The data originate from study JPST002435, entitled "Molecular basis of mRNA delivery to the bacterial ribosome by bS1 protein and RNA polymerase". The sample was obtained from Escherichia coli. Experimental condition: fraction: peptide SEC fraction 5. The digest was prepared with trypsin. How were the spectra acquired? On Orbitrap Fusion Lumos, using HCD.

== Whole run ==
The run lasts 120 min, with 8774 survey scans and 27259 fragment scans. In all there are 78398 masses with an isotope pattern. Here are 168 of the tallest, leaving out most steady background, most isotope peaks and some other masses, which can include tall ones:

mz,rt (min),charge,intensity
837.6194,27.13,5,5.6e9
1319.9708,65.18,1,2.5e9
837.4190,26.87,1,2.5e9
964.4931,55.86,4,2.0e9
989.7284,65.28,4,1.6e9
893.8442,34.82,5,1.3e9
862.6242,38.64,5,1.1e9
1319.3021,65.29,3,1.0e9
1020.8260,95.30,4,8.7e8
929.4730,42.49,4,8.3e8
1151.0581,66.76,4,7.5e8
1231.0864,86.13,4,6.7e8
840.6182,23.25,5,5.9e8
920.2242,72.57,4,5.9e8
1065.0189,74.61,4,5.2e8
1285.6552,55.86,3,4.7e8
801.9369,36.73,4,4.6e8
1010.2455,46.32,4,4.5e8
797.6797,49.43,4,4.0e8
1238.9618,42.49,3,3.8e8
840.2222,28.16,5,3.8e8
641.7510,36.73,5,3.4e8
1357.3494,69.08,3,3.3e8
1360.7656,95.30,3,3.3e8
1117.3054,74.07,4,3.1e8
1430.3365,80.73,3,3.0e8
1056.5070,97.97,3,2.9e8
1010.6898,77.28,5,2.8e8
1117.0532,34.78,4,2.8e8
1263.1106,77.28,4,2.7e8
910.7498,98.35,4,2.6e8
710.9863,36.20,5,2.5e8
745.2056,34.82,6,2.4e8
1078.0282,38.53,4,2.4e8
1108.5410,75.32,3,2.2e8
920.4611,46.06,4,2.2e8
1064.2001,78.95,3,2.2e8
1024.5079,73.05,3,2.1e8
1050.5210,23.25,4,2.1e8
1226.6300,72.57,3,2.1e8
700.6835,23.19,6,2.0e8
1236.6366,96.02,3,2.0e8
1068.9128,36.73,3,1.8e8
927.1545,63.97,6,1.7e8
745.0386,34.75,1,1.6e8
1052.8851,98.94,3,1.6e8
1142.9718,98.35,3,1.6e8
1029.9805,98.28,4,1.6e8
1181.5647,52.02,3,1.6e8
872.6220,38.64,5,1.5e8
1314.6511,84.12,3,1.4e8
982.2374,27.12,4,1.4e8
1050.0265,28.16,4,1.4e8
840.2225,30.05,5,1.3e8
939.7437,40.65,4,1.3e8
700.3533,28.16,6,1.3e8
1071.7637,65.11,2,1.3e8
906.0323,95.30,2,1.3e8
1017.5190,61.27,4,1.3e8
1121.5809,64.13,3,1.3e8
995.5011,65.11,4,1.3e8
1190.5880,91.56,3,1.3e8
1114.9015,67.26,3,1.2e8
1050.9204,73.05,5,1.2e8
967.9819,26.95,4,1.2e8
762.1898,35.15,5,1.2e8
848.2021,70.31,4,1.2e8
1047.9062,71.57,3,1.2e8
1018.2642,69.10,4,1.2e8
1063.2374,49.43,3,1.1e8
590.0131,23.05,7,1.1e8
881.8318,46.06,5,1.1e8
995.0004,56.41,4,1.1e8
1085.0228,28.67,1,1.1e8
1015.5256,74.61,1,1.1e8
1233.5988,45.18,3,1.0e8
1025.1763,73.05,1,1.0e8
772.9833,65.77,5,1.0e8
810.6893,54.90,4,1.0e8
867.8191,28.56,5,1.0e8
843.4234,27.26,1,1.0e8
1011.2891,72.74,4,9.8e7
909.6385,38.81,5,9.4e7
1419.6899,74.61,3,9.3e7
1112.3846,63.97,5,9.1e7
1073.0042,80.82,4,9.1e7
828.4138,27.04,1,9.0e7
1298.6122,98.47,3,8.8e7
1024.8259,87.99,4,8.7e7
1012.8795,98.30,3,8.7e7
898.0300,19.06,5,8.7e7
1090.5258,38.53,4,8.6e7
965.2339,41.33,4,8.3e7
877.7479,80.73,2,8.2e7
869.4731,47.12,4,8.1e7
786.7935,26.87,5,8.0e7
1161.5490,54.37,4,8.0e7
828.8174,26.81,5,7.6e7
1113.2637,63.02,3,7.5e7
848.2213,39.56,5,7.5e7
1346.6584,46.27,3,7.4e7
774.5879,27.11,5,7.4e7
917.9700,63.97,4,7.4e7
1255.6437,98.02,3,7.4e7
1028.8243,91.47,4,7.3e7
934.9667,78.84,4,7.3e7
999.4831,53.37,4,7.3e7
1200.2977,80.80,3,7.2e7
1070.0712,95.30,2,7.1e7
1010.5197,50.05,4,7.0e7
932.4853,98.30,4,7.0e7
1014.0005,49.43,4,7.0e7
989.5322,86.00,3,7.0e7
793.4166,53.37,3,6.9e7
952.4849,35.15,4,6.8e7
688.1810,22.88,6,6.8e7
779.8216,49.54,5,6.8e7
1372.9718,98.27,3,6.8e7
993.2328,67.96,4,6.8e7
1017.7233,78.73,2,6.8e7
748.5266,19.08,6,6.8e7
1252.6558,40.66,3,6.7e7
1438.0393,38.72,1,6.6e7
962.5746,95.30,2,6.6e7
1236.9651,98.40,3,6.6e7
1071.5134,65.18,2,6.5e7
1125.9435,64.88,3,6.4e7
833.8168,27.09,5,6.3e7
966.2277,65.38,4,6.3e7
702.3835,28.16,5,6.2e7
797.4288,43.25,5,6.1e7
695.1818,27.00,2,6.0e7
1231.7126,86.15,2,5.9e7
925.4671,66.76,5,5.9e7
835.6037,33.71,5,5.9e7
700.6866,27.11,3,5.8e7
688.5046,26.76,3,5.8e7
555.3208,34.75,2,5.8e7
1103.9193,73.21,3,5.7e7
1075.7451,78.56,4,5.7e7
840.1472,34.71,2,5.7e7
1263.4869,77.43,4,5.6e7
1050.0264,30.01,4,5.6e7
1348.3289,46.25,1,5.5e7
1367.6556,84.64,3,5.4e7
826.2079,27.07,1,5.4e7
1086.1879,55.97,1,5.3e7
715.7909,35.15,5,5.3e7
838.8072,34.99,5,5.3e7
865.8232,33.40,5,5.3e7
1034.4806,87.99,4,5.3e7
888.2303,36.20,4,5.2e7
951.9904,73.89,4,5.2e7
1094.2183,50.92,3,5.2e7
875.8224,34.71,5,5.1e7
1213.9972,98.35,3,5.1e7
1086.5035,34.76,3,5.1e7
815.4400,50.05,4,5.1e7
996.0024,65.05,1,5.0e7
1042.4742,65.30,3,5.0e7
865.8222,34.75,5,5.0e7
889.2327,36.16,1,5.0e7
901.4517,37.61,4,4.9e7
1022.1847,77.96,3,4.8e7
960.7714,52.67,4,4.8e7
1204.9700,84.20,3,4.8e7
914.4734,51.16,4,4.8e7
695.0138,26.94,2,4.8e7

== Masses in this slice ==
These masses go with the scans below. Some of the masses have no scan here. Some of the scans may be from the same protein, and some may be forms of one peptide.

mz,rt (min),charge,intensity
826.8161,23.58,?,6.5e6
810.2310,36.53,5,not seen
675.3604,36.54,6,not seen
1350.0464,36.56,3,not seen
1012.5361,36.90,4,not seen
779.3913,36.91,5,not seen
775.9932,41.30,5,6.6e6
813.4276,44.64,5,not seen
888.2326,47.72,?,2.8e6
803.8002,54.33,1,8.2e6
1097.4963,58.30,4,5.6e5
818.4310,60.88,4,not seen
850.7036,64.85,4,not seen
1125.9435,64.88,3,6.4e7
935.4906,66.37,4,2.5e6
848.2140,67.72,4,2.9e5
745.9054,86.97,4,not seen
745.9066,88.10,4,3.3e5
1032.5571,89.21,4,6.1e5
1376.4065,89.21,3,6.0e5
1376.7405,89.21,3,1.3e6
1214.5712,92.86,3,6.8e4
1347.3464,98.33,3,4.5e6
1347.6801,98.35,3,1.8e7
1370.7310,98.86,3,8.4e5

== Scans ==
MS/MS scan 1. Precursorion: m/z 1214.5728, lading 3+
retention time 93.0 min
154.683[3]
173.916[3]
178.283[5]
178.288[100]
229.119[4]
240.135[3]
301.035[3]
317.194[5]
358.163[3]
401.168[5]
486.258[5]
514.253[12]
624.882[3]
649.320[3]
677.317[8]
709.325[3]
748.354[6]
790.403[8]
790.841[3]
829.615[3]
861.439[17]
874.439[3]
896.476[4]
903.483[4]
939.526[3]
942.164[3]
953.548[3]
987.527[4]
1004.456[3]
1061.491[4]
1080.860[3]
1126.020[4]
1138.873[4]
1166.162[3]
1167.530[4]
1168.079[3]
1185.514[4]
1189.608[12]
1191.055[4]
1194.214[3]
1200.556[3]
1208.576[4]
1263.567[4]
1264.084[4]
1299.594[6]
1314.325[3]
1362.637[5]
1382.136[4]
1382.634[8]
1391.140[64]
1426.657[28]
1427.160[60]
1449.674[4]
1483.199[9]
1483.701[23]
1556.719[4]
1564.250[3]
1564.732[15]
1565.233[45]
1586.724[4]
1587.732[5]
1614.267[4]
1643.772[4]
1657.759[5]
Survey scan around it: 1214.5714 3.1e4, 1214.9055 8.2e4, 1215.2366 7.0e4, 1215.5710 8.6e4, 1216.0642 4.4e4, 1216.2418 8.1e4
Interpretation: LDEGVYLAPSAFEAGFMSVAHSMEDINNTIDAAR
Assignment confidence: 0.90
Could also be: -
Ions assigned:
mz,ion
229.119,b2
317.194,y3
358.163,b3
401.168,int DEGV
486.258,a5
514.253,b5
649.320,a6
677.317,b6
790.403,b7
861.439,b8
874.439,y8
987.527,y9
1061.491,y19++
1208.576,precursor-H2O+++
1263.567,y23++
1362.637,y12
1382.136,y26-H2O++
1382.634,y26-NH3++
1391.140,y26++
1426.657,y27++
1427.160,y27++ M+1
1449.674,y13
1483.199,y28++
1483.701,y28++ M+1
1564.732,y29++
1565.233,y29++ M+1
1586.724,y14
1587.732,y14 M+1
1614.267,y30++
1657.759,y15

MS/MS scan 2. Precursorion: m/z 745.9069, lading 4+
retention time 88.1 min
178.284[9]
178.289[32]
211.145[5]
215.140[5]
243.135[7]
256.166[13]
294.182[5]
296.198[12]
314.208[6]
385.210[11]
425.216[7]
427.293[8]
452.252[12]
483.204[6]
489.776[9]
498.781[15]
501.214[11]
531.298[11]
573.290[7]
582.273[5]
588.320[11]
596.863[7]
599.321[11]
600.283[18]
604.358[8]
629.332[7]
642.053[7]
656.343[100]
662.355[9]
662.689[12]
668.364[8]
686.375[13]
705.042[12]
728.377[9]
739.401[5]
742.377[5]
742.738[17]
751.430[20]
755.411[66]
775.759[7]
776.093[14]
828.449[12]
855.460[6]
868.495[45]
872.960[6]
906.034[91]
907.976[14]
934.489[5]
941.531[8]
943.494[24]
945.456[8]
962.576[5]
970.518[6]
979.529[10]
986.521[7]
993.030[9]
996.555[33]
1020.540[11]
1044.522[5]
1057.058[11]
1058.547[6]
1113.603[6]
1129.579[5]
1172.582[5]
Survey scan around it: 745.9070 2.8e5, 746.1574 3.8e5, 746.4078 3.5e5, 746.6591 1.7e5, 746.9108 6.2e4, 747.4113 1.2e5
Interpretation: AALESTLAAITESLKE[Methyl]GDAVQLVGFGTFK
Assignment confidence: 0.35
Could also be: AALESTLAAITE[Methyl]SLKEGDAVQLVGFGTFK (confidence 0.30); AALESTLAAITESLKEGD[Methyl]AVQLVGFGTFK (confidence 0.15); AALESTLAAITESLK[Methyl]EGDAVQLVGFGTFK (confidence 0.05)
Same sequence; the site is what is uncertain.
Ions assigned under the best match:
mz,ion
215.140,int TL
243.135,int LE
256.166,b3
294.182,y2
385.210,b4
452.252,y4
489.776,y9-H2O++
498.781,y9++
573.290,b6
599.321,y5
656.343,y6
668.364,b7-H2O
686.375,b7
739.401,b8-H2O
755.411,y7
828.449,b9
868.495,y8
907.976,b18++
934.489,b19-H2O++
941.531,b10
943.494,b19++
970.518,y28+++
979.529,y9-NH3
993.030,b20++
996.555,y9
1020.540,y19++
1057.058,b21++
1113.603,b22++

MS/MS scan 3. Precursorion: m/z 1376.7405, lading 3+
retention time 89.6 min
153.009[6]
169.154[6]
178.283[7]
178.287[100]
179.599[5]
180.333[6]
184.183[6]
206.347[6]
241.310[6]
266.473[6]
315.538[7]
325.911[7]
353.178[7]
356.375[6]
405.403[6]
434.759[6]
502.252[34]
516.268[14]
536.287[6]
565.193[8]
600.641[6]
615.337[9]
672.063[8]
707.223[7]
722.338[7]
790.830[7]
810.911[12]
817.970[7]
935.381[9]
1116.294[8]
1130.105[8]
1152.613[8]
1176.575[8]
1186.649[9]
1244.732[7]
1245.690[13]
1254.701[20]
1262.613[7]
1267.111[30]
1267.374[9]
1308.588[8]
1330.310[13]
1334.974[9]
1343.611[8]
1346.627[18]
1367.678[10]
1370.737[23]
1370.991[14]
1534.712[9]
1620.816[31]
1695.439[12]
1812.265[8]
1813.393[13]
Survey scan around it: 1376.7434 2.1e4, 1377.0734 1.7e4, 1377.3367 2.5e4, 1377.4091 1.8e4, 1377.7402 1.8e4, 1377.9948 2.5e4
Interpretation: QPGEVEVPVIGGHSGVTILPLLSQ[Deamidated]VPGVSFTEQEVADLTK
Assignment confidence: 0.50
Could also be: -
Ions assigned:
mz,ion
722.338,b7-NH3
810.911,y15++
1130.105,y21++
1186.649,y22++
1245.690,b25-H2O++
1254.701,b25++
1262.613,y11-H2O
1367.678,y12
1370.737,precursor-H2O+++
1620.816,y15
1695.439,y33++

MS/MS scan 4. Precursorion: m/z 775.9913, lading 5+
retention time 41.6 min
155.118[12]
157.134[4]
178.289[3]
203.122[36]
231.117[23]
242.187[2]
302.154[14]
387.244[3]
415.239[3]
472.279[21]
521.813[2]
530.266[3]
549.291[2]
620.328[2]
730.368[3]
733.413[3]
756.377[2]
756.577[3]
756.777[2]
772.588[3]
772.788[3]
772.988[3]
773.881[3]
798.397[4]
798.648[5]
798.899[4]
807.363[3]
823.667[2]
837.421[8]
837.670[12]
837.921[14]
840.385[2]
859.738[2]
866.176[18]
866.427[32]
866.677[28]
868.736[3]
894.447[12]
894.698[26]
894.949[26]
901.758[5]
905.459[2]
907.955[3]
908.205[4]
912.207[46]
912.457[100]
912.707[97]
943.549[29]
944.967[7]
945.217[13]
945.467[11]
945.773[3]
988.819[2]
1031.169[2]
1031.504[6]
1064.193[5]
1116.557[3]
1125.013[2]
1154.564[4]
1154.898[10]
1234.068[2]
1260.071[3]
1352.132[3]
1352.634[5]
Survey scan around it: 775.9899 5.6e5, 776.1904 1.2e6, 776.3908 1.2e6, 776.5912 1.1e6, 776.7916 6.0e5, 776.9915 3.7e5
Interpretation: VMALDGVVQTTERDEFIYHEMMTHVPLLAHGHAK
Assignment confidence: 0.90
Could also be: -
Ions assigned:
mz,ion
203.122,a2
231.117,b2
302.154,b3
387.244,a4
415.239,b4
472.279,y9++
521.813,y10++
530.266,b5
549.291,y5
620.328,y6
733.413,y7
772.588,precursor-NH3^5
772.788,precursor-NH3^5 M+1
772.988,precursor-NH3^5 M+2
943.549,y9
1031.169,y26+++
1031.504,y26+++ M+1
1064.193,y27+++
1116.557,y19++
1154.564,y30+++
1154.898,y30+++ M+1

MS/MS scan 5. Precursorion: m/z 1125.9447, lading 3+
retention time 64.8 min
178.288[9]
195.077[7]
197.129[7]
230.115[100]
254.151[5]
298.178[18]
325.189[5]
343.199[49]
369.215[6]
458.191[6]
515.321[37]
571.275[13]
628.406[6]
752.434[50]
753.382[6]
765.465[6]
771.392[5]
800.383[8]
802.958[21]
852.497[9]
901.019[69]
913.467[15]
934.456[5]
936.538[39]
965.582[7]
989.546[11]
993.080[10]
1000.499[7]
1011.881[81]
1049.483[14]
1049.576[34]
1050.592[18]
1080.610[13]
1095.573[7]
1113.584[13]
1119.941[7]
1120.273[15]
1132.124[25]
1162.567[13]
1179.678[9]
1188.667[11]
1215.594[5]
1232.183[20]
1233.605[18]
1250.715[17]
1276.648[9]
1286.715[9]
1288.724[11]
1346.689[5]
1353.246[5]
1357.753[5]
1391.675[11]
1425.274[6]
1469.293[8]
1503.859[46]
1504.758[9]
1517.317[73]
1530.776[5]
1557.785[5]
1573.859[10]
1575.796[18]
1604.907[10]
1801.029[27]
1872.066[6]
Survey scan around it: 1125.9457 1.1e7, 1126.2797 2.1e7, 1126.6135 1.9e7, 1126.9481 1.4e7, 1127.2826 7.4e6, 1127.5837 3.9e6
Interpretation: TQLPSGSELSLYDIAPVTPGVAVDLSHIPTAVK
Assignment confidence: 0.99
Could also be: -
Ions assigned:
mz,ion
197.129,int PV
230.115,b2
254.151,int PGV
298.178,int LPS
325.189,b3-H2O
343.199,b3
369.215,int APVT
458.191,int PSGSE
515.321,y5
571.275,int PSGSEL
628.406,y6
752.434,y15++
765.465,y7
800.383,b8
802.958,y16++
852.497,y8
901.019,y18++
913.467,b9
936.538,y19++
965.582,y9
993.080,y20++
1000.499,b10
1011.881,y30+++
1049.576,y31+++
1050.592,y21++
1080.610,y10
1095.573,b11-H2O
1113.584,b11
1119.941,precursor-H2O+++
1120.273,precursor-NH3+++
1132.124,y22++
1179.678,y11
1188.667,y23++
1232.183,y24++
1250.715,y12
1276.648,b12
1288.724,y25++
1353.246,y26++
1391.675,b13
1425.274,y28++
1503.859,y15
1504.758,b14
1517.317,y30++
1557.785,b15-H2O
1573.859,y31++
1575.796,b15
1604.907,y16
1801.029,y18
1872.066,y19

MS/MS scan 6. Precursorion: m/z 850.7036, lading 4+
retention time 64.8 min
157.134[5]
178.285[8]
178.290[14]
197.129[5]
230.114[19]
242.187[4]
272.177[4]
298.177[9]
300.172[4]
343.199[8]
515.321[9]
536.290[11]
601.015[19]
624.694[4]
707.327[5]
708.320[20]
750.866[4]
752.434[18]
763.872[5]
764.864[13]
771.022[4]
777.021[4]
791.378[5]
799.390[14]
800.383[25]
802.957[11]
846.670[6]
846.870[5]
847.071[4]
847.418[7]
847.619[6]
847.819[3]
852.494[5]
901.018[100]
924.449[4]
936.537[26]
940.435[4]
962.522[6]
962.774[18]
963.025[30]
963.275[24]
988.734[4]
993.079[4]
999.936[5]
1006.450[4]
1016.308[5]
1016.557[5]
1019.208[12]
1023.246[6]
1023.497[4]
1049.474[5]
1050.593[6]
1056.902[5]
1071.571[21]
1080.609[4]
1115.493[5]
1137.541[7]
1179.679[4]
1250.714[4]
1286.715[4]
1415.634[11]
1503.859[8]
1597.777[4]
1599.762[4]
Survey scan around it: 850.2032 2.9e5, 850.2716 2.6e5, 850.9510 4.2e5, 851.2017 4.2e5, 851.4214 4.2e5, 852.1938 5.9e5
Interpretation: TQLPSGSELSLYDIAPVTPGVAVDLSHIPTAVK, carrying an aluminium ion in place of three protons (+23.958 Da) at an undetermined site
Assignment confidence: 0.40
Could also be: -
Ions assigned:
mz,ion
197.129,int PV
230.114,b2
298.177,int LPS
343.199,b3
515.321,y5
601.015,y18+++
624.694,y19+++
752.434,y15++
802.957,y16++
852.494,y8
901.018,y18++
936.537,y19++
993.079,y20++
1006.450,b10-H2O
1050.593,y21++
1080.609,y10
1137.541,b11
1179.679,y11
1250.714,y12
1415.634,b13
1503.859,y15
1599.762,b15

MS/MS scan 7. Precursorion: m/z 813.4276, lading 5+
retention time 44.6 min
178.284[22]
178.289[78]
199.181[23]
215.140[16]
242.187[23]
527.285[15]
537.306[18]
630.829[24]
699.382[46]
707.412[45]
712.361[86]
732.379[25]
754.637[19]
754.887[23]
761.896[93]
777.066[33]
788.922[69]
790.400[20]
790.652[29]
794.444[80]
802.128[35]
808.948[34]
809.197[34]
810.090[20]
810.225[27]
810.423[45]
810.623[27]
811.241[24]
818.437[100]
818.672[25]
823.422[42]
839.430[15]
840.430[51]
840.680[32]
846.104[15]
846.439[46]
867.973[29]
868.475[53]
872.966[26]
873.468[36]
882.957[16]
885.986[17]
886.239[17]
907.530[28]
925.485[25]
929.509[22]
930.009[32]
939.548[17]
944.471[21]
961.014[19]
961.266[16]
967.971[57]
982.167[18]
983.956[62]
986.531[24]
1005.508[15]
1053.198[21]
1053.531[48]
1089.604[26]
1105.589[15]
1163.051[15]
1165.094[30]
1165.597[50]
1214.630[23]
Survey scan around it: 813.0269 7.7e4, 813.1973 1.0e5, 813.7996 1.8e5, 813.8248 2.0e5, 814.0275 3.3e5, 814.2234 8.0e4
Interpretation: LFLTHGHLFGPENLPALNQNDVLVYGH[Oxidation]THLPVAEQR
Assignment confidence: 0.20
Could also be: LFLTHGHLFGPENLPALNQNDVLVYGHTH[Oxidation]LPVAEQR (confidence 0.20)
Same sequence; the site is what is uncertain.
Ions assigned under the best match:
mz,ion
630.829,y11++
699.382,y6
712.361,y12++
732.379,b13++
761.896,y13++
777.066,b21+++
788.922,b14++
810.090,b22+++
810.423,b22+++ M+1
818.437,y14++
867.973,y15++
868.475,y15++ M+1
872.966,b16++
873.468,b16++ M+1
925.485,y16++
929.509,b17++
930.009,b17++ M+1
986.531,b18++
1105.589,b10-H2O
1165.094,b21++
1165.597,b21++ M+1
1214.630,b22++

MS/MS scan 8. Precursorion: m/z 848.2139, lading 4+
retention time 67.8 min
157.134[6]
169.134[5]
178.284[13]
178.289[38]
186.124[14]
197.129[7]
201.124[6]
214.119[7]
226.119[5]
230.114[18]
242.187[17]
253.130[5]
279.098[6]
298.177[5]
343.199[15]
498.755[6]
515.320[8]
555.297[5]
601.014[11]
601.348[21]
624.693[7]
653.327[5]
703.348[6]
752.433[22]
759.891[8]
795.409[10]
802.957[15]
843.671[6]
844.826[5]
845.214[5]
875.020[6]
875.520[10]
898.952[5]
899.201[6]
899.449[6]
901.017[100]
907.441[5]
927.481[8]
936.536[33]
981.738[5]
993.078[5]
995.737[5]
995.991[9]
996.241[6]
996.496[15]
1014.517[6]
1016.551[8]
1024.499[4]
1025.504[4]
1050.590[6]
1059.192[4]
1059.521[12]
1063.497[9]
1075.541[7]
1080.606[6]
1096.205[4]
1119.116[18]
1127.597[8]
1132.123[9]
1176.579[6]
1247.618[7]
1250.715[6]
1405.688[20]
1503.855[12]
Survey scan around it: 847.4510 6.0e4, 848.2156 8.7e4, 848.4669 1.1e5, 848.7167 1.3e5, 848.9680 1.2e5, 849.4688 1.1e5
Interpretation: TQLPSGSE[Methyl]LSLYDIAPVTPGVAVDLSHIPTAVK
Assignment confidence: 0.40
Could also be: -
Ions assigned:
mz,ion
169.134,int PV-CO
197.129,int PV
201.124,y4-NH3++
230.114,b2
279.098,int YD
298.177,int LPS
343.199,b3
515.320,y5
601.014,y18+++
601.348,y18+++ M+1
624.693,y19+++
653.327,b7-H2O
752.433,y15++
802.957,y16++
901.017,y18++
927.481,b9
936.536,y19++
993.078,y20++
996.496,b10-H2O
1014.517,b10
1016.551,y30+++
1050.590,y21++
1080.606,y10
1127.597,b11
1132.123,y22++
1250.715,y12
1405.688,b13
1503.855,y15

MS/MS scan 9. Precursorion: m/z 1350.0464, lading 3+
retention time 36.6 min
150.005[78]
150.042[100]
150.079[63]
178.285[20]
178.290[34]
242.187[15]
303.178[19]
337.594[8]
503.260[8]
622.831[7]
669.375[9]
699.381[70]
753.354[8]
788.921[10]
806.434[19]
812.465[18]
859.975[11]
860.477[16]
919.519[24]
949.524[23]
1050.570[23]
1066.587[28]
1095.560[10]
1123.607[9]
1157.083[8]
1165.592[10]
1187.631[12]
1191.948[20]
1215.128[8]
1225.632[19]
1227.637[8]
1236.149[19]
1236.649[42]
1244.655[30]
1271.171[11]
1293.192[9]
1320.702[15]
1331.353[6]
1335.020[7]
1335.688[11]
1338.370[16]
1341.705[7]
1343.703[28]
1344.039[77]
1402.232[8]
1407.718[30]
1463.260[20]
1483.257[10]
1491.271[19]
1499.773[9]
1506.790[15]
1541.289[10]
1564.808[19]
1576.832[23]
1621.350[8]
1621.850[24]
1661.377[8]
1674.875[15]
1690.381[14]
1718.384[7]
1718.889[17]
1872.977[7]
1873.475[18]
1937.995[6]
Interpretation: LFLTHGHLFGPENLPALNQNDVLVYGHTHLPVAEQR at M+1
Assignment confidence: 0.99
Could also be: -
Ions assigned:
mz,ion
303.178,y2
503.260,y4
622.831,y11++
669.375,b6
699.381,y6
788.921,b14++
806.434,b7
812.465,y7
859.975,y15++
860.477,y15++ M+1
919.519,b8
949.524,y8
1050.570,y9
1066.587,b9
1095.560,y19++
1123.607,b10
1187.631,y10
1227.637,y11-NH3
1236.149,y22++
1236.649,y22++ M+1
1244.655,y11
1271.171,b23++
1320.702,b24++
1343.703,precursor-H2O+++
1344.039,precursor-NH3+++
1402.232,b25++
1407.718,y12
1491.271,y27++
1506.790,y13
1541.289,b28-NH3++
1564.808,y28++
1576.832,b14
1621.350,y29++
1621.850,y29++ M+1
1674.875,b30++
1718.384,y31++
1718.889,y31++ M+1
1872.977,b34++
1873.475,b34++ M+1

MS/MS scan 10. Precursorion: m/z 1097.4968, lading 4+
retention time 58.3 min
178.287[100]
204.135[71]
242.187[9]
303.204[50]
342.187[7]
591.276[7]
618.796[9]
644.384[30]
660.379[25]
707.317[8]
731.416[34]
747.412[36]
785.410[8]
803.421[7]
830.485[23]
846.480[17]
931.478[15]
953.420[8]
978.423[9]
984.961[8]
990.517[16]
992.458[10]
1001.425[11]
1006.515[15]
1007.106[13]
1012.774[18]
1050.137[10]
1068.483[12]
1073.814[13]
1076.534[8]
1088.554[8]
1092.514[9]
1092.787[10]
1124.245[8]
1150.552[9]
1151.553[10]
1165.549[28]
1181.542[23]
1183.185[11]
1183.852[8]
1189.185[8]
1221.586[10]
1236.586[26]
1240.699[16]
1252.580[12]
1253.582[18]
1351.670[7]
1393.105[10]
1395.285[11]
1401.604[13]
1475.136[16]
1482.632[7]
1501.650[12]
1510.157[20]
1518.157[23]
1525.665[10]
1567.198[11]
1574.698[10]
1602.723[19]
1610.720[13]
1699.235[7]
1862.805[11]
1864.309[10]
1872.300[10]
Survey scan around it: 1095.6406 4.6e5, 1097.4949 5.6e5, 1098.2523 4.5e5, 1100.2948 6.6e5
Interpretation: VSIDTSSLQYENDDLMRPDFNNDDYAFAC[Carbamidomethyl]C[Carbamidomethyl]VSPMIVGK
Assignment confidence: 0.40
Could also be: -
Ions assigned:
mz,ion
204.135,y2
303.204,y3
342.187,int PMI
644.384,y6
731.416,y7
785.410,b8-H2O
803.421,b8
830.485,y8
931.478,b9
990.517,y9
1076.534,b10-H2O
1150.552,y10
1151.553,y10 M+1
1221.586,y11
1393.105,b24++
1501.650,b26-NH3++
1510.157,b26++
1525.665,y26++
1574.698,b27-H2O++
1699.235,b29++
1872.300,b32++

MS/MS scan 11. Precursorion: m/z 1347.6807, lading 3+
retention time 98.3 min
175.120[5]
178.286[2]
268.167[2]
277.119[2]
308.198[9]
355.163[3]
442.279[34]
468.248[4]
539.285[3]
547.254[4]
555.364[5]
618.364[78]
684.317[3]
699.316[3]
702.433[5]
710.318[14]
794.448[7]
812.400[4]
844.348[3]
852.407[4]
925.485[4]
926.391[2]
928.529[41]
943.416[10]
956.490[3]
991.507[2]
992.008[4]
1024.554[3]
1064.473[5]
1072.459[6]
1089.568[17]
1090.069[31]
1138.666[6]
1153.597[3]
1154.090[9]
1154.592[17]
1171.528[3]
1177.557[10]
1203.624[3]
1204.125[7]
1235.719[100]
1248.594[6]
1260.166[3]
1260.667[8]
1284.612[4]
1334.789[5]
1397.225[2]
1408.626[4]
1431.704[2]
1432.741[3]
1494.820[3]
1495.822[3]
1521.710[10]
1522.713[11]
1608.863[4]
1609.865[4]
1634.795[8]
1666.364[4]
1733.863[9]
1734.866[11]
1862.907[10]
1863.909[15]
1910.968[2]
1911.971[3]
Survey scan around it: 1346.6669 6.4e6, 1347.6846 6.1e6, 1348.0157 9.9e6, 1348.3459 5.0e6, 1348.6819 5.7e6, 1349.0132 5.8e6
Interpretation: AAFEQYPQEIAC[Carbamidomethyl]IIVEPVAGNMNC[Carbamidomethyl]VPPLPEFLPGLR at M+1
Assignment confidence: 0.80
Could also be: -
Ions assigned:
mz,ion
175.120,y1
268.167,int PVA
277.119,int FE
308.198,int PPL
355.163,int PQE
442.279,y4
468.248,int PQEI
539.285,int PQEIA
547.254,b5
555.364,y5
618.364,y11++
699.316,int PQEIAC[Carbamidomethyl]
702.433,y6
710.318,b6
928.529,y8
991.507,y18++
992.008,y18++ M+1
1064.473,b9
1089.568,y20++
1090.069,y20++ M+1
1138.666,y10
1154.090,y21++
1154.592,y21++ M+1
1177.557,b10
1203.624,y22++
1204.125,y22++ M+1
1235.719,y11
1248.594,b11
1260.166,y23++
1260.667,y23++ M+1
1334.789,y12
1408.626,b12
1494.820,y13
1495.822,y13 M+1
1521.710,b13
1522.713,b13 M+1
1608.863,y14
1609.865,y14 M+1
1634.795,b14
1733.863,b15
1734.866,b15 M+1
1862.907,b16
1863.909,b16 M+1
1910.968,y17
1911.971,y17 M+1

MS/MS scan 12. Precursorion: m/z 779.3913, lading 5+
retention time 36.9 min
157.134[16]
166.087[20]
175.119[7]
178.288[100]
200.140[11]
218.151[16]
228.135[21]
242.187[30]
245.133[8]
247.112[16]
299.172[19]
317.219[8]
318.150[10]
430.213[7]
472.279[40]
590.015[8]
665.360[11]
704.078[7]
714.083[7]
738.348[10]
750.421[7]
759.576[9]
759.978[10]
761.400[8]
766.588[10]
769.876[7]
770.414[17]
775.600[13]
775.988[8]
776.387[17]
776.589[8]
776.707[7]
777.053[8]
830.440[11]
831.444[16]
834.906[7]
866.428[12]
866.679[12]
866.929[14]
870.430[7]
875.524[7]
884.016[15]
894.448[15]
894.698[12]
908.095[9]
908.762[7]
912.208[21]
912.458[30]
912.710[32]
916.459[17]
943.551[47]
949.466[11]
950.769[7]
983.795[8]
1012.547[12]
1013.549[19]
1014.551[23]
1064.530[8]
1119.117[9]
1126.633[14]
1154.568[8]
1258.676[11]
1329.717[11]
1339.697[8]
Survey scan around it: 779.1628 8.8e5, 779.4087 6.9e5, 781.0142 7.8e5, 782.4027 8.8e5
Interpretation: VM[Oxidation]ALDGVVQTTERDEFIYHEMMTHVPLLAHGHAK at M+1
Assignment confidence: 0.60
Could also be: -
Ions assigned:
mz,ion
200.140,y2-H2O
218.151,y2
247.112,b2
318.150,b3
472.279,y9++
912.458,b9-NH3
943.551,y9
950.769,b24+++
983.795,b25+++
1154.568,y30+++

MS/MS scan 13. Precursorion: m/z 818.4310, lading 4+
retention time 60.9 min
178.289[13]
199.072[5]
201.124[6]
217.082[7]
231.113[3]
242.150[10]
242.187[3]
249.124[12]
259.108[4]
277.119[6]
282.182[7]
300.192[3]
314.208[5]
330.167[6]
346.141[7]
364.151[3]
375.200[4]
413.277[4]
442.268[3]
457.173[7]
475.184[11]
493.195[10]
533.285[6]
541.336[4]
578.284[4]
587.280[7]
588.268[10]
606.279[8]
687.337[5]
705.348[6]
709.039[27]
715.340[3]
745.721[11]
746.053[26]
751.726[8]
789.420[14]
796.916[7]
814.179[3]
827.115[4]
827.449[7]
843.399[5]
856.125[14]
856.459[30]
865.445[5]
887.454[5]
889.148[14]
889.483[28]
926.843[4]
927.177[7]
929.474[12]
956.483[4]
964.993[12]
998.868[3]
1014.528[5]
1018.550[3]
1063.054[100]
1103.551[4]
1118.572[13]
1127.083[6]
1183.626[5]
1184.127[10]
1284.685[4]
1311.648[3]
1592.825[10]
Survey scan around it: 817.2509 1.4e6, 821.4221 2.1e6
Interpretation: EFSEIVSLLQPVAGAHPAIAHFLQQPDAER
Assignment confidence: 0.99
Could also be: -
Ions assigned:
mz,ion
199.072,int SE-H2O
201.124,int SL
217.082,int SE
242.150,int LQ
249.124,a2
259.108,b2-H2O
277.119,b2
282.182,int PAI
300.192,int IVS
314.208,int SLL
330.167,int SEI
346.141,b3-H2O
364.151,b3
375.200,y3
413.277,int IVSL
442.268,int SLLQ
475.184,b4-H2O
493.195,b4
533.285,int PVAGAH
578.284,a5
587.280,y5
588.268,b5-H2O
606.279,b5
687.337,b6-H2O
705.348,b6
709.039,y20+++
715.340,y6
751.726,y21+++
789.420,y22+++
796.916,y14++
814.179,precursor-NH3++++
827.115,y23+++
827.449,y23+++ M+1
843.399,y7
856.125,y24+++
856.459,y24+++ M+1
865.445,y15++
887.454,b8-H2O
889.148,y25+++
889.483,y25+++ M+1
926.843,y26+++
927.177,y26+++ M+1
929.474,y17++
956.483,y8
964.993,y18++
998.868,y28+++
1014.528,y19++
1018.550,b9
1063.054,y20++
1103.551,y9
1118.572,y21-NH3++
1127.083,y21++
1183.626,y22++
1184.127,y22++ M+1
1311.648,y11
1592.825,y14

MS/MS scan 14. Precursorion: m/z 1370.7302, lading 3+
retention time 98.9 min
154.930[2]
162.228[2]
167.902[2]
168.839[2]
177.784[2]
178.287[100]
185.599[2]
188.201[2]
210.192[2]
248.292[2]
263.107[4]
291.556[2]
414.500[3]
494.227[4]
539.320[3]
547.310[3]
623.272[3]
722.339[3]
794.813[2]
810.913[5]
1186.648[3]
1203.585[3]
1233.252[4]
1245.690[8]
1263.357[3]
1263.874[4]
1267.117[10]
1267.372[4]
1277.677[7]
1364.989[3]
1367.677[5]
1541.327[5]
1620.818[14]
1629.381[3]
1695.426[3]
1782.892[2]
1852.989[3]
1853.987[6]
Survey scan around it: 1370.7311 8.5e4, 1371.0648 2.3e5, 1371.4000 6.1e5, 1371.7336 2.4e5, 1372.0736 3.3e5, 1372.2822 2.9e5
Interpretation: [Gln->pyro-Glu]-QPGEVEVPVIGGHSGVTILPLLSQVPGVSFTEQEVADLTK
Assignment confidence: 0.60
Could also be: -
Ions assigned:
mz,ion
494.227,b5
547.310,y5
623.272,b6
722.339,b7
810.913,y15++
1245.690,b25++
1367.677,y12
1620.818,y15
1852.989,b19
1853.987,b19 M+1

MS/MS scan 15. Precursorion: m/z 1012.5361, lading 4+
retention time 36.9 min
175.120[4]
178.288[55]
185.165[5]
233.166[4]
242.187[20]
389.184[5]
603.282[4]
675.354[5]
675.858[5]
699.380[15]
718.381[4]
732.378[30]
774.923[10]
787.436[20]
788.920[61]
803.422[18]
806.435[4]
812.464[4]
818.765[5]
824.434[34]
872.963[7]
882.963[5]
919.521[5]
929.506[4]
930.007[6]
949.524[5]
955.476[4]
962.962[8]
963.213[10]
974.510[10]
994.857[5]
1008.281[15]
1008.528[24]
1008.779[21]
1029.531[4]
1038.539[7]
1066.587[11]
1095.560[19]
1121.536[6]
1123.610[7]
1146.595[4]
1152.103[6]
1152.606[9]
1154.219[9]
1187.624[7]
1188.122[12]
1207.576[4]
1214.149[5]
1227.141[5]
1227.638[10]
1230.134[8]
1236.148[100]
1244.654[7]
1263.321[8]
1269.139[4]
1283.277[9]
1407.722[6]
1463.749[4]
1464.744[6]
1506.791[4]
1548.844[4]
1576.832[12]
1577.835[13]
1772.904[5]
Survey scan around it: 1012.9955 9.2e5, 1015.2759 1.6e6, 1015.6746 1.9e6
Interpretation: LFLTHGHLFGPENLPALNQNDVLVYGHTHLPVAEQR
Assignment confidence: 0.99
Could also be: -
Ions assigned:
mz,ion
175.120,y1
233.166,a2
675.354,b12++
675.858,b12++ M+1
699.380,y6
732.378,b13++
788.920,b14++
806.435,b7
812.464,y7
824.434,y22+++
872.963,b16++
919.521,b8
929.506,b17++
930.007,b17++ M+1
949.524,y8
974.510,y17++
1008.281,precursor-NH3++++
1008.528,precursor-NH3++++ M+1
1008.779,precursor-NH3++++ M+2
1029.531,y18-H2O++
1038.539,y18++
1066.587,b9
1095.560,y19++
1123.610,b10
1152.103,y20++
1152.606,y20++ M+1
1187.624,y10
1227.141,y22-H2O++
1227.638,y11-NH3
1236.148,y22++
1244.654,y11
1407.722,y12
1463.749,b13
1464.744,b13 M+1
1506.791,y13
1548.844,a14
1576.832,b14
1577.835,b14 M+1

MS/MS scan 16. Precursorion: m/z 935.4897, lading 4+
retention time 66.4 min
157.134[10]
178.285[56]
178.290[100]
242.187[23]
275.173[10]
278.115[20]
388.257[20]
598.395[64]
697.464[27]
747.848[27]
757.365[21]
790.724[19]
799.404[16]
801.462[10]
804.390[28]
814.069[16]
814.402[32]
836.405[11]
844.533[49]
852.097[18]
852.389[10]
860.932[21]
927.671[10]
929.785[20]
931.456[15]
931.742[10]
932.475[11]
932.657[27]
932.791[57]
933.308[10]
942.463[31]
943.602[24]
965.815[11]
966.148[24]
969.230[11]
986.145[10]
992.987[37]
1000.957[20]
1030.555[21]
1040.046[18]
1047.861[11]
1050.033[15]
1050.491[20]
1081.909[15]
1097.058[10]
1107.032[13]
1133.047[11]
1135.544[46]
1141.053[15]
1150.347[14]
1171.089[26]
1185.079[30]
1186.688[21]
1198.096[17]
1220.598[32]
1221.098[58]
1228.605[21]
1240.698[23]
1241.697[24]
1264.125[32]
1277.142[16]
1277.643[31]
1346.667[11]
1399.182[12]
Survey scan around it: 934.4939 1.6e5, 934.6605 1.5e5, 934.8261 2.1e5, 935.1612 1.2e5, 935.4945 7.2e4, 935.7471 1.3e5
Interpretation: EDAIYHSTYTGRPPDEPAVLGVALNEVFVPILQK
Assignment confidence: 0.90
Could also be: -
Ions assigned:
mz,ion
275.173,y2
388.257,y3
598.395,y5
697.464,y6
757.365,b21+++
814.069,b23+++
814.402,b23+++ M+1
844.533,y7
852.389,b15++
932.791,b26+++
943.602,y8
965.815,b27+++
966.148,b27+++ M+1
1000.957,b18++
1047.861,b29+++
1050.491,b19++
1107.032,b20++
1135.544,b21++
1185.079,b22++
1186.688,y10
1220.598,b23++
1221.098,b23++ M+1
1277.142,b24++
1277.643,b24++ M+1

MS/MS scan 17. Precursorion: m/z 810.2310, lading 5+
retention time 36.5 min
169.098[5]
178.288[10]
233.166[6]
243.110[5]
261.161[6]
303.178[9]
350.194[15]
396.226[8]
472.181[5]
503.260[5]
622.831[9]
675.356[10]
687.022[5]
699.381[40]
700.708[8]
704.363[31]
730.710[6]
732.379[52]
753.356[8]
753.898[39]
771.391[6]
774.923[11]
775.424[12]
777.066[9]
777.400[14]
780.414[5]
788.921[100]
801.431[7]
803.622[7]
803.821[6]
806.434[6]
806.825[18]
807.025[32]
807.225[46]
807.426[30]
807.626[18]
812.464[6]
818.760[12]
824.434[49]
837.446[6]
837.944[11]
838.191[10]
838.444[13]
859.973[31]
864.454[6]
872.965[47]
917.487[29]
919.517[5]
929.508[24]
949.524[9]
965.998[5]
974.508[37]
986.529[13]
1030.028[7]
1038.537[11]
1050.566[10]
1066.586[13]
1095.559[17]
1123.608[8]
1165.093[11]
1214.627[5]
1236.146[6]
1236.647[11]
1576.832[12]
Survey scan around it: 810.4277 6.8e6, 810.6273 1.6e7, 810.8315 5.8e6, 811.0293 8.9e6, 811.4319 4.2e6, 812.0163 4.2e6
Same neutral mass as scan 15, at another charge and at about the same time. Shared peaks include that scan's y6, y7, y8, y17++, y18++, y19++, y22++ and y22+++.
Interpretation: LFLTHGHLFGPENLPALNQNDVLVYGHTHLPVAEQR
Assignment confidence: 0.99
Could also be: -
Ions assigned:
mz,ion
169.098,int PA
233.166,a2
243.110,int NQ
261.161,b2
303.178,y2
350.194,y6++
396.226,int NLPA
472.181,int NQND
503.260,y4
622.831,y11++
675.356,b12++
699.381,y6
700.708,b19+++
704.363,y12++
730.710,y19+++
732.379,b13++
753.898,y13++
777.066,b21+++
777.400,b21+++ M+1
780.414,b14-NH3++
788.921,b14++
801.431,y14-H2O++
806.434,b7
806.825,precursor-NH3^5
807.025,precursor-NH3^5 M+1
807.225,precursor-NH3^5 M+2
807.426,precursor-NH3^5 M+3
812.464,y7
824.434,y22+++
837.446,b15++
837.944,b15++ M+1
838.444,b15++ M+2
859.973,y15++
864.454,b16-NH3++
872.965,b16++
917.487,y16++
919.517,b8
929.508,b17++
949.524,y8
965.998,y17-NH3++
974.508,y17++
986.529,b18++
1030.028,y18-NH3++
1038.537,y18++
1050.566,y9
1066.586,b9
1095.559,y19++
1123.608,b10
1165.093,b21++
1214.627,b22++
1236.146,y22++
1236.647,y22++ M+1
1576.832,b14

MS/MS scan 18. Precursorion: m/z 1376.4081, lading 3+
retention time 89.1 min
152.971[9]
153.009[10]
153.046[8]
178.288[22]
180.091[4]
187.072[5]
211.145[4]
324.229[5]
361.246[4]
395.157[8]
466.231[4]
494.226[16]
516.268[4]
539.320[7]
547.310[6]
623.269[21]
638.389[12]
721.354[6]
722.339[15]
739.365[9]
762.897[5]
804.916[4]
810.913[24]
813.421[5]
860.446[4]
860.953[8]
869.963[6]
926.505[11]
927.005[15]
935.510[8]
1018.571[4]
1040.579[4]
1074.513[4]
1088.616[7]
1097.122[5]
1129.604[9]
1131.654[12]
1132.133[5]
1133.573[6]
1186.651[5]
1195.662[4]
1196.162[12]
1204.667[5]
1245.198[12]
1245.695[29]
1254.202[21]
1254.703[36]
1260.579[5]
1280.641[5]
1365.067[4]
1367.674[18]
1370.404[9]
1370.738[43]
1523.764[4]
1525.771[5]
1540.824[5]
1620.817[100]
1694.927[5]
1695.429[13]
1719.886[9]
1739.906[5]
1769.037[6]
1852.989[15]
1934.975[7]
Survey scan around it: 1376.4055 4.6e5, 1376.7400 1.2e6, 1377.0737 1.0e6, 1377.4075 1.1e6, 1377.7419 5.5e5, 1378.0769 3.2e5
Interpretation: QPGEVEVPVIGGHSGVTILPLLSQVPGVSFTEQEVADLTK
Assignment confidence: 0.90
Could also be: -
Ions assigned:
mz,ion
187.072,int GE
211.145,int LP
324.229,int ILP
361.246,y3
395.157,b4-NH3
494.226,b5-NH3
539.320,int PLLSQ
547.310,y5
623.269,b6-NH3
638.389,int PLLSQV
721.354,b7-H2O
722.339,b7-NH3
739.365,b7
762.897,b16-H2O++
810.913,y15++
813.421,b17-H2O++
860.446,y16++
860.953,y16++ M+1
869.963,b18-H2O++
926.505,b19-H2O++
927.005,b19-NH3++
935.510,b19++
1040.579,b21++
1088.616,b22-NH3++
1097.122,b22++
1129.604,y21++
1132.133,b23-NH3++
1133.573,y10
1195.662,b24-H2O++
1196.162,b24-NH3++
1204.667,b24++
1245.198,b25-H2O++
1245.695,b25-NH3++
1254.202,b25++
1254.703,b25++ M+1
1280.641,y11
1367.674,y12
1370.404,precursor-H2O+++
1370.738,precursor-NH3+++
1523.764,y14
1525.771,b16-NH3
1620.817,y15
1694.927,y33++
1695.429,y33++ M+1
1719.886,y16
1739.906,b18-NH3
1852.989,b19-NH3
1934.975,y18

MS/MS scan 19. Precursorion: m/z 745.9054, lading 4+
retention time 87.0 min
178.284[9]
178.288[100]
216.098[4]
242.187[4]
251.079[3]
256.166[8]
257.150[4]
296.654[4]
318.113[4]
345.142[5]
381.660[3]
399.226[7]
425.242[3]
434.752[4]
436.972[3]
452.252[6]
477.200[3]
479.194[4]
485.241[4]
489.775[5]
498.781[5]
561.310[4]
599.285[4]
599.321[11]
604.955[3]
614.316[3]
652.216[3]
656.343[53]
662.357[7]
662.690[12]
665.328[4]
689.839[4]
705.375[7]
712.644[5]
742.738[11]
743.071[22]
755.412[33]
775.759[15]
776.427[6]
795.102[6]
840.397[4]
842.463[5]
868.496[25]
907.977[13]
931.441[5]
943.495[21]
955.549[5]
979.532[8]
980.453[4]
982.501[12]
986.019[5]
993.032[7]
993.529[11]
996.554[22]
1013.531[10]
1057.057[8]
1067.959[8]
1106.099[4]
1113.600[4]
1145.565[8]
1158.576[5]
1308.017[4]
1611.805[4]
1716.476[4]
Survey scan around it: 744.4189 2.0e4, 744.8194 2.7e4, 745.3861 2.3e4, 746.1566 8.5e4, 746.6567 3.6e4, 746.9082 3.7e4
Interpretation: AALE[Methyl]STLAAITESLKEGDAVQLVGFGTFK
Assignment confidence: 0.40
Could also be: -
Ions assigned:
mz,ion
242.187,int LK
256.166,b3
257.150,int LE[Methyl]
399.226,b4
434.752,y8++
452.252,y4
489.775,y9-H2O++
498.781,y9++
599.321,y5
656.343,y6
755.412,y7
842.463,b9
868.496,y8
907.977,b18++
943.495,b19++
955.549,b10
979.532,y9-NH3
993.032,b20++
993.529,b20++ M+1
996.554,y9
1013.531,y19++
1057.057,b21++
1113.600,b22++

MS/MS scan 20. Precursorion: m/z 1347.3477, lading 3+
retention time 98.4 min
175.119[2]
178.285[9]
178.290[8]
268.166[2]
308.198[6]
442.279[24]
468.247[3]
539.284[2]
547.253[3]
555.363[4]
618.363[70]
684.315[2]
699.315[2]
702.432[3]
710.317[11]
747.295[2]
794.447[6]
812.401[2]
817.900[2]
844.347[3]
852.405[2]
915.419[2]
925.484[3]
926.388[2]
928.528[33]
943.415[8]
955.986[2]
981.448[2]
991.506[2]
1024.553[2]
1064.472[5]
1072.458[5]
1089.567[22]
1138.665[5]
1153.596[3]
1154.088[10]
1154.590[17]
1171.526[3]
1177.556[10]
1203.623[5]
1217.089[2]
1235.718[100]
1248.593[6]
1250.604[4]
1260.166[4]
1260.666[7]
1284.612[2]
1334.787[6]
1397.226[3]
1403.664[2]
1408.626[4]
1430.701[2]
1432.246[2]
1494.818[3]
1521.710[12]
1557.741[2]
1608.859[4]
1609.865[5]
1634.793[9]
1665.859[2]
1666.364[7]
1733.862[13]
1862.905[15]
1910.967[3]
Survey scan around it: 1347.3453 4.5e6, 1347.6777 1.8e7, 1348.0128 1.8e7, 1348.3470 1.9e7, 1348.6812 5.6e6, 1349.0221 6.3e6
Interpretation: AAFEQYPQEIAC[Carbamidomethyl]IIVEPVAGNMNC[Carbamidomethyl]VPPLPEFLPGLR
Assignment confidence: 0.99
Could also be: -
Ions assigned:
mz,ion
175.119,y1
268.166,int PVA
308.198,int PPL
442.279,y4
468.247,int PQEI
539.284,int PQEIA
547.253,b5
555.363,y5
618.363,y11++
699.315,int PQEIAC[Carbamidomethyl]
702.432,y6
710.317,b6
928.528,y8
955.986,y17++
991.506,y18++
1064.472,b9
1089.567,y20++
1138.665,y10
1154.088,y21++
1154.590,y21++ M+1
1177.556,b10
1203.623,y22++
1235.718,y11
1248.593,b11
1260.166,y23++
1260.666,y23++ M+1
1334.787,y12
1408.626,b12
1432.246,y26++
1494.818,y13
1521.710,b13
1608.859,y14
1609.865,y14 M+1
1634.793,b14
1665.859,y30++
1733.862,b15
1862.905,b16
1910.967,y17

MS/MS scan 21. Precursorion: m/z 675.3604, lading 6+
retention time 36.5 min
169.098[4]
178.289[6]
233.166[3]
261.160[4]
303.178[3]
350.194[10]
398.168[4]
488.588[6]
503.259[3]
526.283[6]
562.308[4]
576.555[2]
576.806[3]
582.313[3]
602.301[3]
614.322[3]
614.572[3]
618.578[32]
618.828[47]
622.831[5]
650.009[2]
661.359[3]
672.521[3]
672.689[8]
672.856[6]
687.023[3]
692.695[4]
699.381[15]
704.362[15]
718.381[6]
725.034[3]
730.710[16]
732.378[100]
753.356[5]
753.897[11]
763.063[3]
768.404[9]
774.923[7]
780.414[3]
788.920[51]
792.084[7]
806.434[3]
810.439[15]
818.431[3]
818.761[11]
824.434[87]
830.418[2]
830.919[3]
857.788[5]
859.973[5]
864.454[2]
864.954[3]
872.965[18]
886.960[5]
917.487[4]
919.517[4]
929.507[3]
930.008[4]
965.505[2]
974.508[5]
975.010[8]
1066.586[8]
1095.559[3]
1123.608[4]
Same neutral mass as scan 17, in a different charge state and at about the same time. The peaks in common include scan 17's y12++, y13++, y15++, y16++, y17++, y19++, y19+++ and y22+++.
Interpretation: LFLTHGHLFGPENLPALNQNDVLVYGHTHLPVAEQR
Assignment confidence: 0.99
Could also be: -
Ions assigned:
mz,ion
169.098,int PA
233.166,a2
261.160,b2
303.178,y2
350.194,y6++
398.168,int GPEN
488.588,b13+++
503.259,y4
526.283,b14+++
562.308,b10++
582.313,b16+++
614.322,y11-NH3++
622.831,y11++
650.009,y17+++
672.521,precursor-NH3^6
672.689,precursor-NH3^6 M+1
672.856,precursor-NH3^6 M+2
692.695,y18+++
699.381,y6
704.362,y12++
730.710,y19+++
732.378,b13++
753.897,y13++
768.404,y20+++
780.414,b14-NH3++
788.920,b14++
792.084,y21+++
806.434,b7
810.439,y14++
824.434,y22+++
859.973,y15++
864.454,b16-NH3++
864.954,b16-NH3++ M+1
872.965,b16++
917.487,y16++
919.517,b8
929.507,b17++
930.008,b17++ M+1
965.505,y17-H2O++
974.508,y17++
975.010,y17++ M+1
1066.586,b9
1095.559,y19++
1123.608,b10

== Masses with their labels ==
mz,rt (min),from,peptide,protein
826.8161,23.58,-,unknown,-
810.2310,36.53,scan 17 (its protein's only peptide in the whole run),LFLTHGHLFGPENLPALNQNDVLVYGHTHLPVAEQR,yfcE (rests on one peptide)
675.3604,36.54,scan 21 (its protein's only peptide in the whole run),LFLTHGHLFGPENLPALNQNDVLVYGHTHLPVAEQR,yfcE (rests on one peptide)
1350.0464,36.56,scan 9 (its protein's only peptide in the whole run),LFLTHGHLFGPENLPALNQNDVLVYGHTHLPVAEQR at M+1,yfcE (rests on one peptide)
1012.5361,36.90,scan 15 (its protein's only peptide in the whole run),LFLTHGHLFGPENLPALNQNDVLVYGHTHLPVAEQR,yfcE (rests on one peptide)
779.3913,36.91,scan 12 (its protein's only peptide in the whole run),VM[Oxidation]ALDGVVQTTERDEFIYHEMMTHVPLLAHGHAK at M+1 (uncertain),"speE, if the peptide is right (rests on one peptide)"
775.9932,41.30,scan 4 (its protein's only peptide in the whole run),VMALDGVVQTTERDEFIYHEMMTHVPLLAHGHAK,speE (rests on one peptide)
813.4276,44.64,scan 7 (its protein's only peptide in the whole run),LFLTHGHLFGPENLPALNQNDVLVYGH[Oxidation]THLPVAEQR (only a guess),"yfcE, if the peptide is right (rests on one peptide)"
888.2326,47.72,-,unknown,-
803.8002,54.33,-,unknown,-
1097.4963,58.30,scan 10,VSIDTSSLQYENDDLMRPDFNNDDYAFAC[Carbamidomethyl]C[Carbamidomethyl]VSPMIVGK (only a guess),-
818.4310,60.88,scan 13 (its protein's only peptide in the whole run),EFSEIVSLLQPVAGAHPAIAHFLQQPDAER,manA (rests on one peptide)
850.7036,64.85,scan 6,TQLPSGSELSLYDIAPVTPGVAVDLSHIPTAVK with an aluminium ion in place of three protons (+23.958 Da) (unlocalised) (only a guess),"mdh, if the peptide is right"
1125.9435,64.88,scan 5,TQLPSGSELSLYDIAPVTPGVAVDLSHIPTAVK,mdh
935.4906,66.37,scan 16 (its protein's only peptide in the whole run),EDAIYHSTYTGRPPDEPAVLGVALNEVFVPILQK,ubiD (rests on one peptide)
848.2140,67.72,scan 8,TQLPSGSE[Methyl]LSLYDIAPVTPGVAVDLSHIPTAVK (only a guess),"mdh, if the peptide is right"
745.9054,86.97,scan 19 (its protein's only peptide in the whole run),AALE[Methyl]STLAAITESLKEGDAVQLVGFGTFK (only a guess),"hupA, if the peptide is right (rests on one peptide)"
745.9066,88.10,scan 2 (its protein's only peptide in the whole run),AALESTLAAITESLKE[Methyl]GDAVQLVGFGTFK (site uncertain),hupA (rests on one peptide)
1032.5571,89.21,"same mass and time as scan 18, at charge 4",QPGEVEVPVIGGHSGVTILPLLSQVPGVSFTEQEVADLTK,mdh
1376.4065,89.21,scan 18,QPGEVEVPVIGGHSGVTILPLLSQVPGVSFTEQEVADLTK,mdh
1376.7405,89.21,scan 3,QPGEVEVPVIGGHSGVTILPLLSQ[Deamidated]VPGVSFTEQEVADLTK (uncertain),"mdh, if the peptide is right"
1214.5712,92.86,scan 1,LDEGVYLAPSAFEAGFMSVAHSMEDINNTIDAAR,hemL
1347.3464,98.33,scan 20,AAFEQYPQEIAC[Carbamidomethyl]IIVEPVAGNMNC[Carbamidomethyl]VPPLPEFLPGLR,hemL
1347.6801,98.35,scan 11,AAFEQYPQEIAC[Carbamidomethyl]IIVEPVAGNMNC[Carbamidomethyl]VPPLPEFLPGLR at M+1 (uncertain),"hemL, if the peptide is right"
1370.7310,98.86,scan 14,[Gln->pyro-Glu]-QPGEVEVPVIGGHSGVTILPLLSQVPGVSFTEQEVADLTK (uncertain),"mdh, if the peptide is right"

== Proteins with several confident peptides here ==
- Scans 1 and 20: 2 peptides of Glutamate-1-semialdehyde 2,1-aminomutase (hemL, P23893). These scans cover residues 189-224 and 387-420 of its 426 residues. Scan 11 may belong here too.
- Scans 5 and 18: 2 peptides of Malate dehydrogenase (mdh, P61891). These scans cover residues 22-54 and 165-204 of its 312 residues. Scans 3, 6, 8 and 14 may belong here too.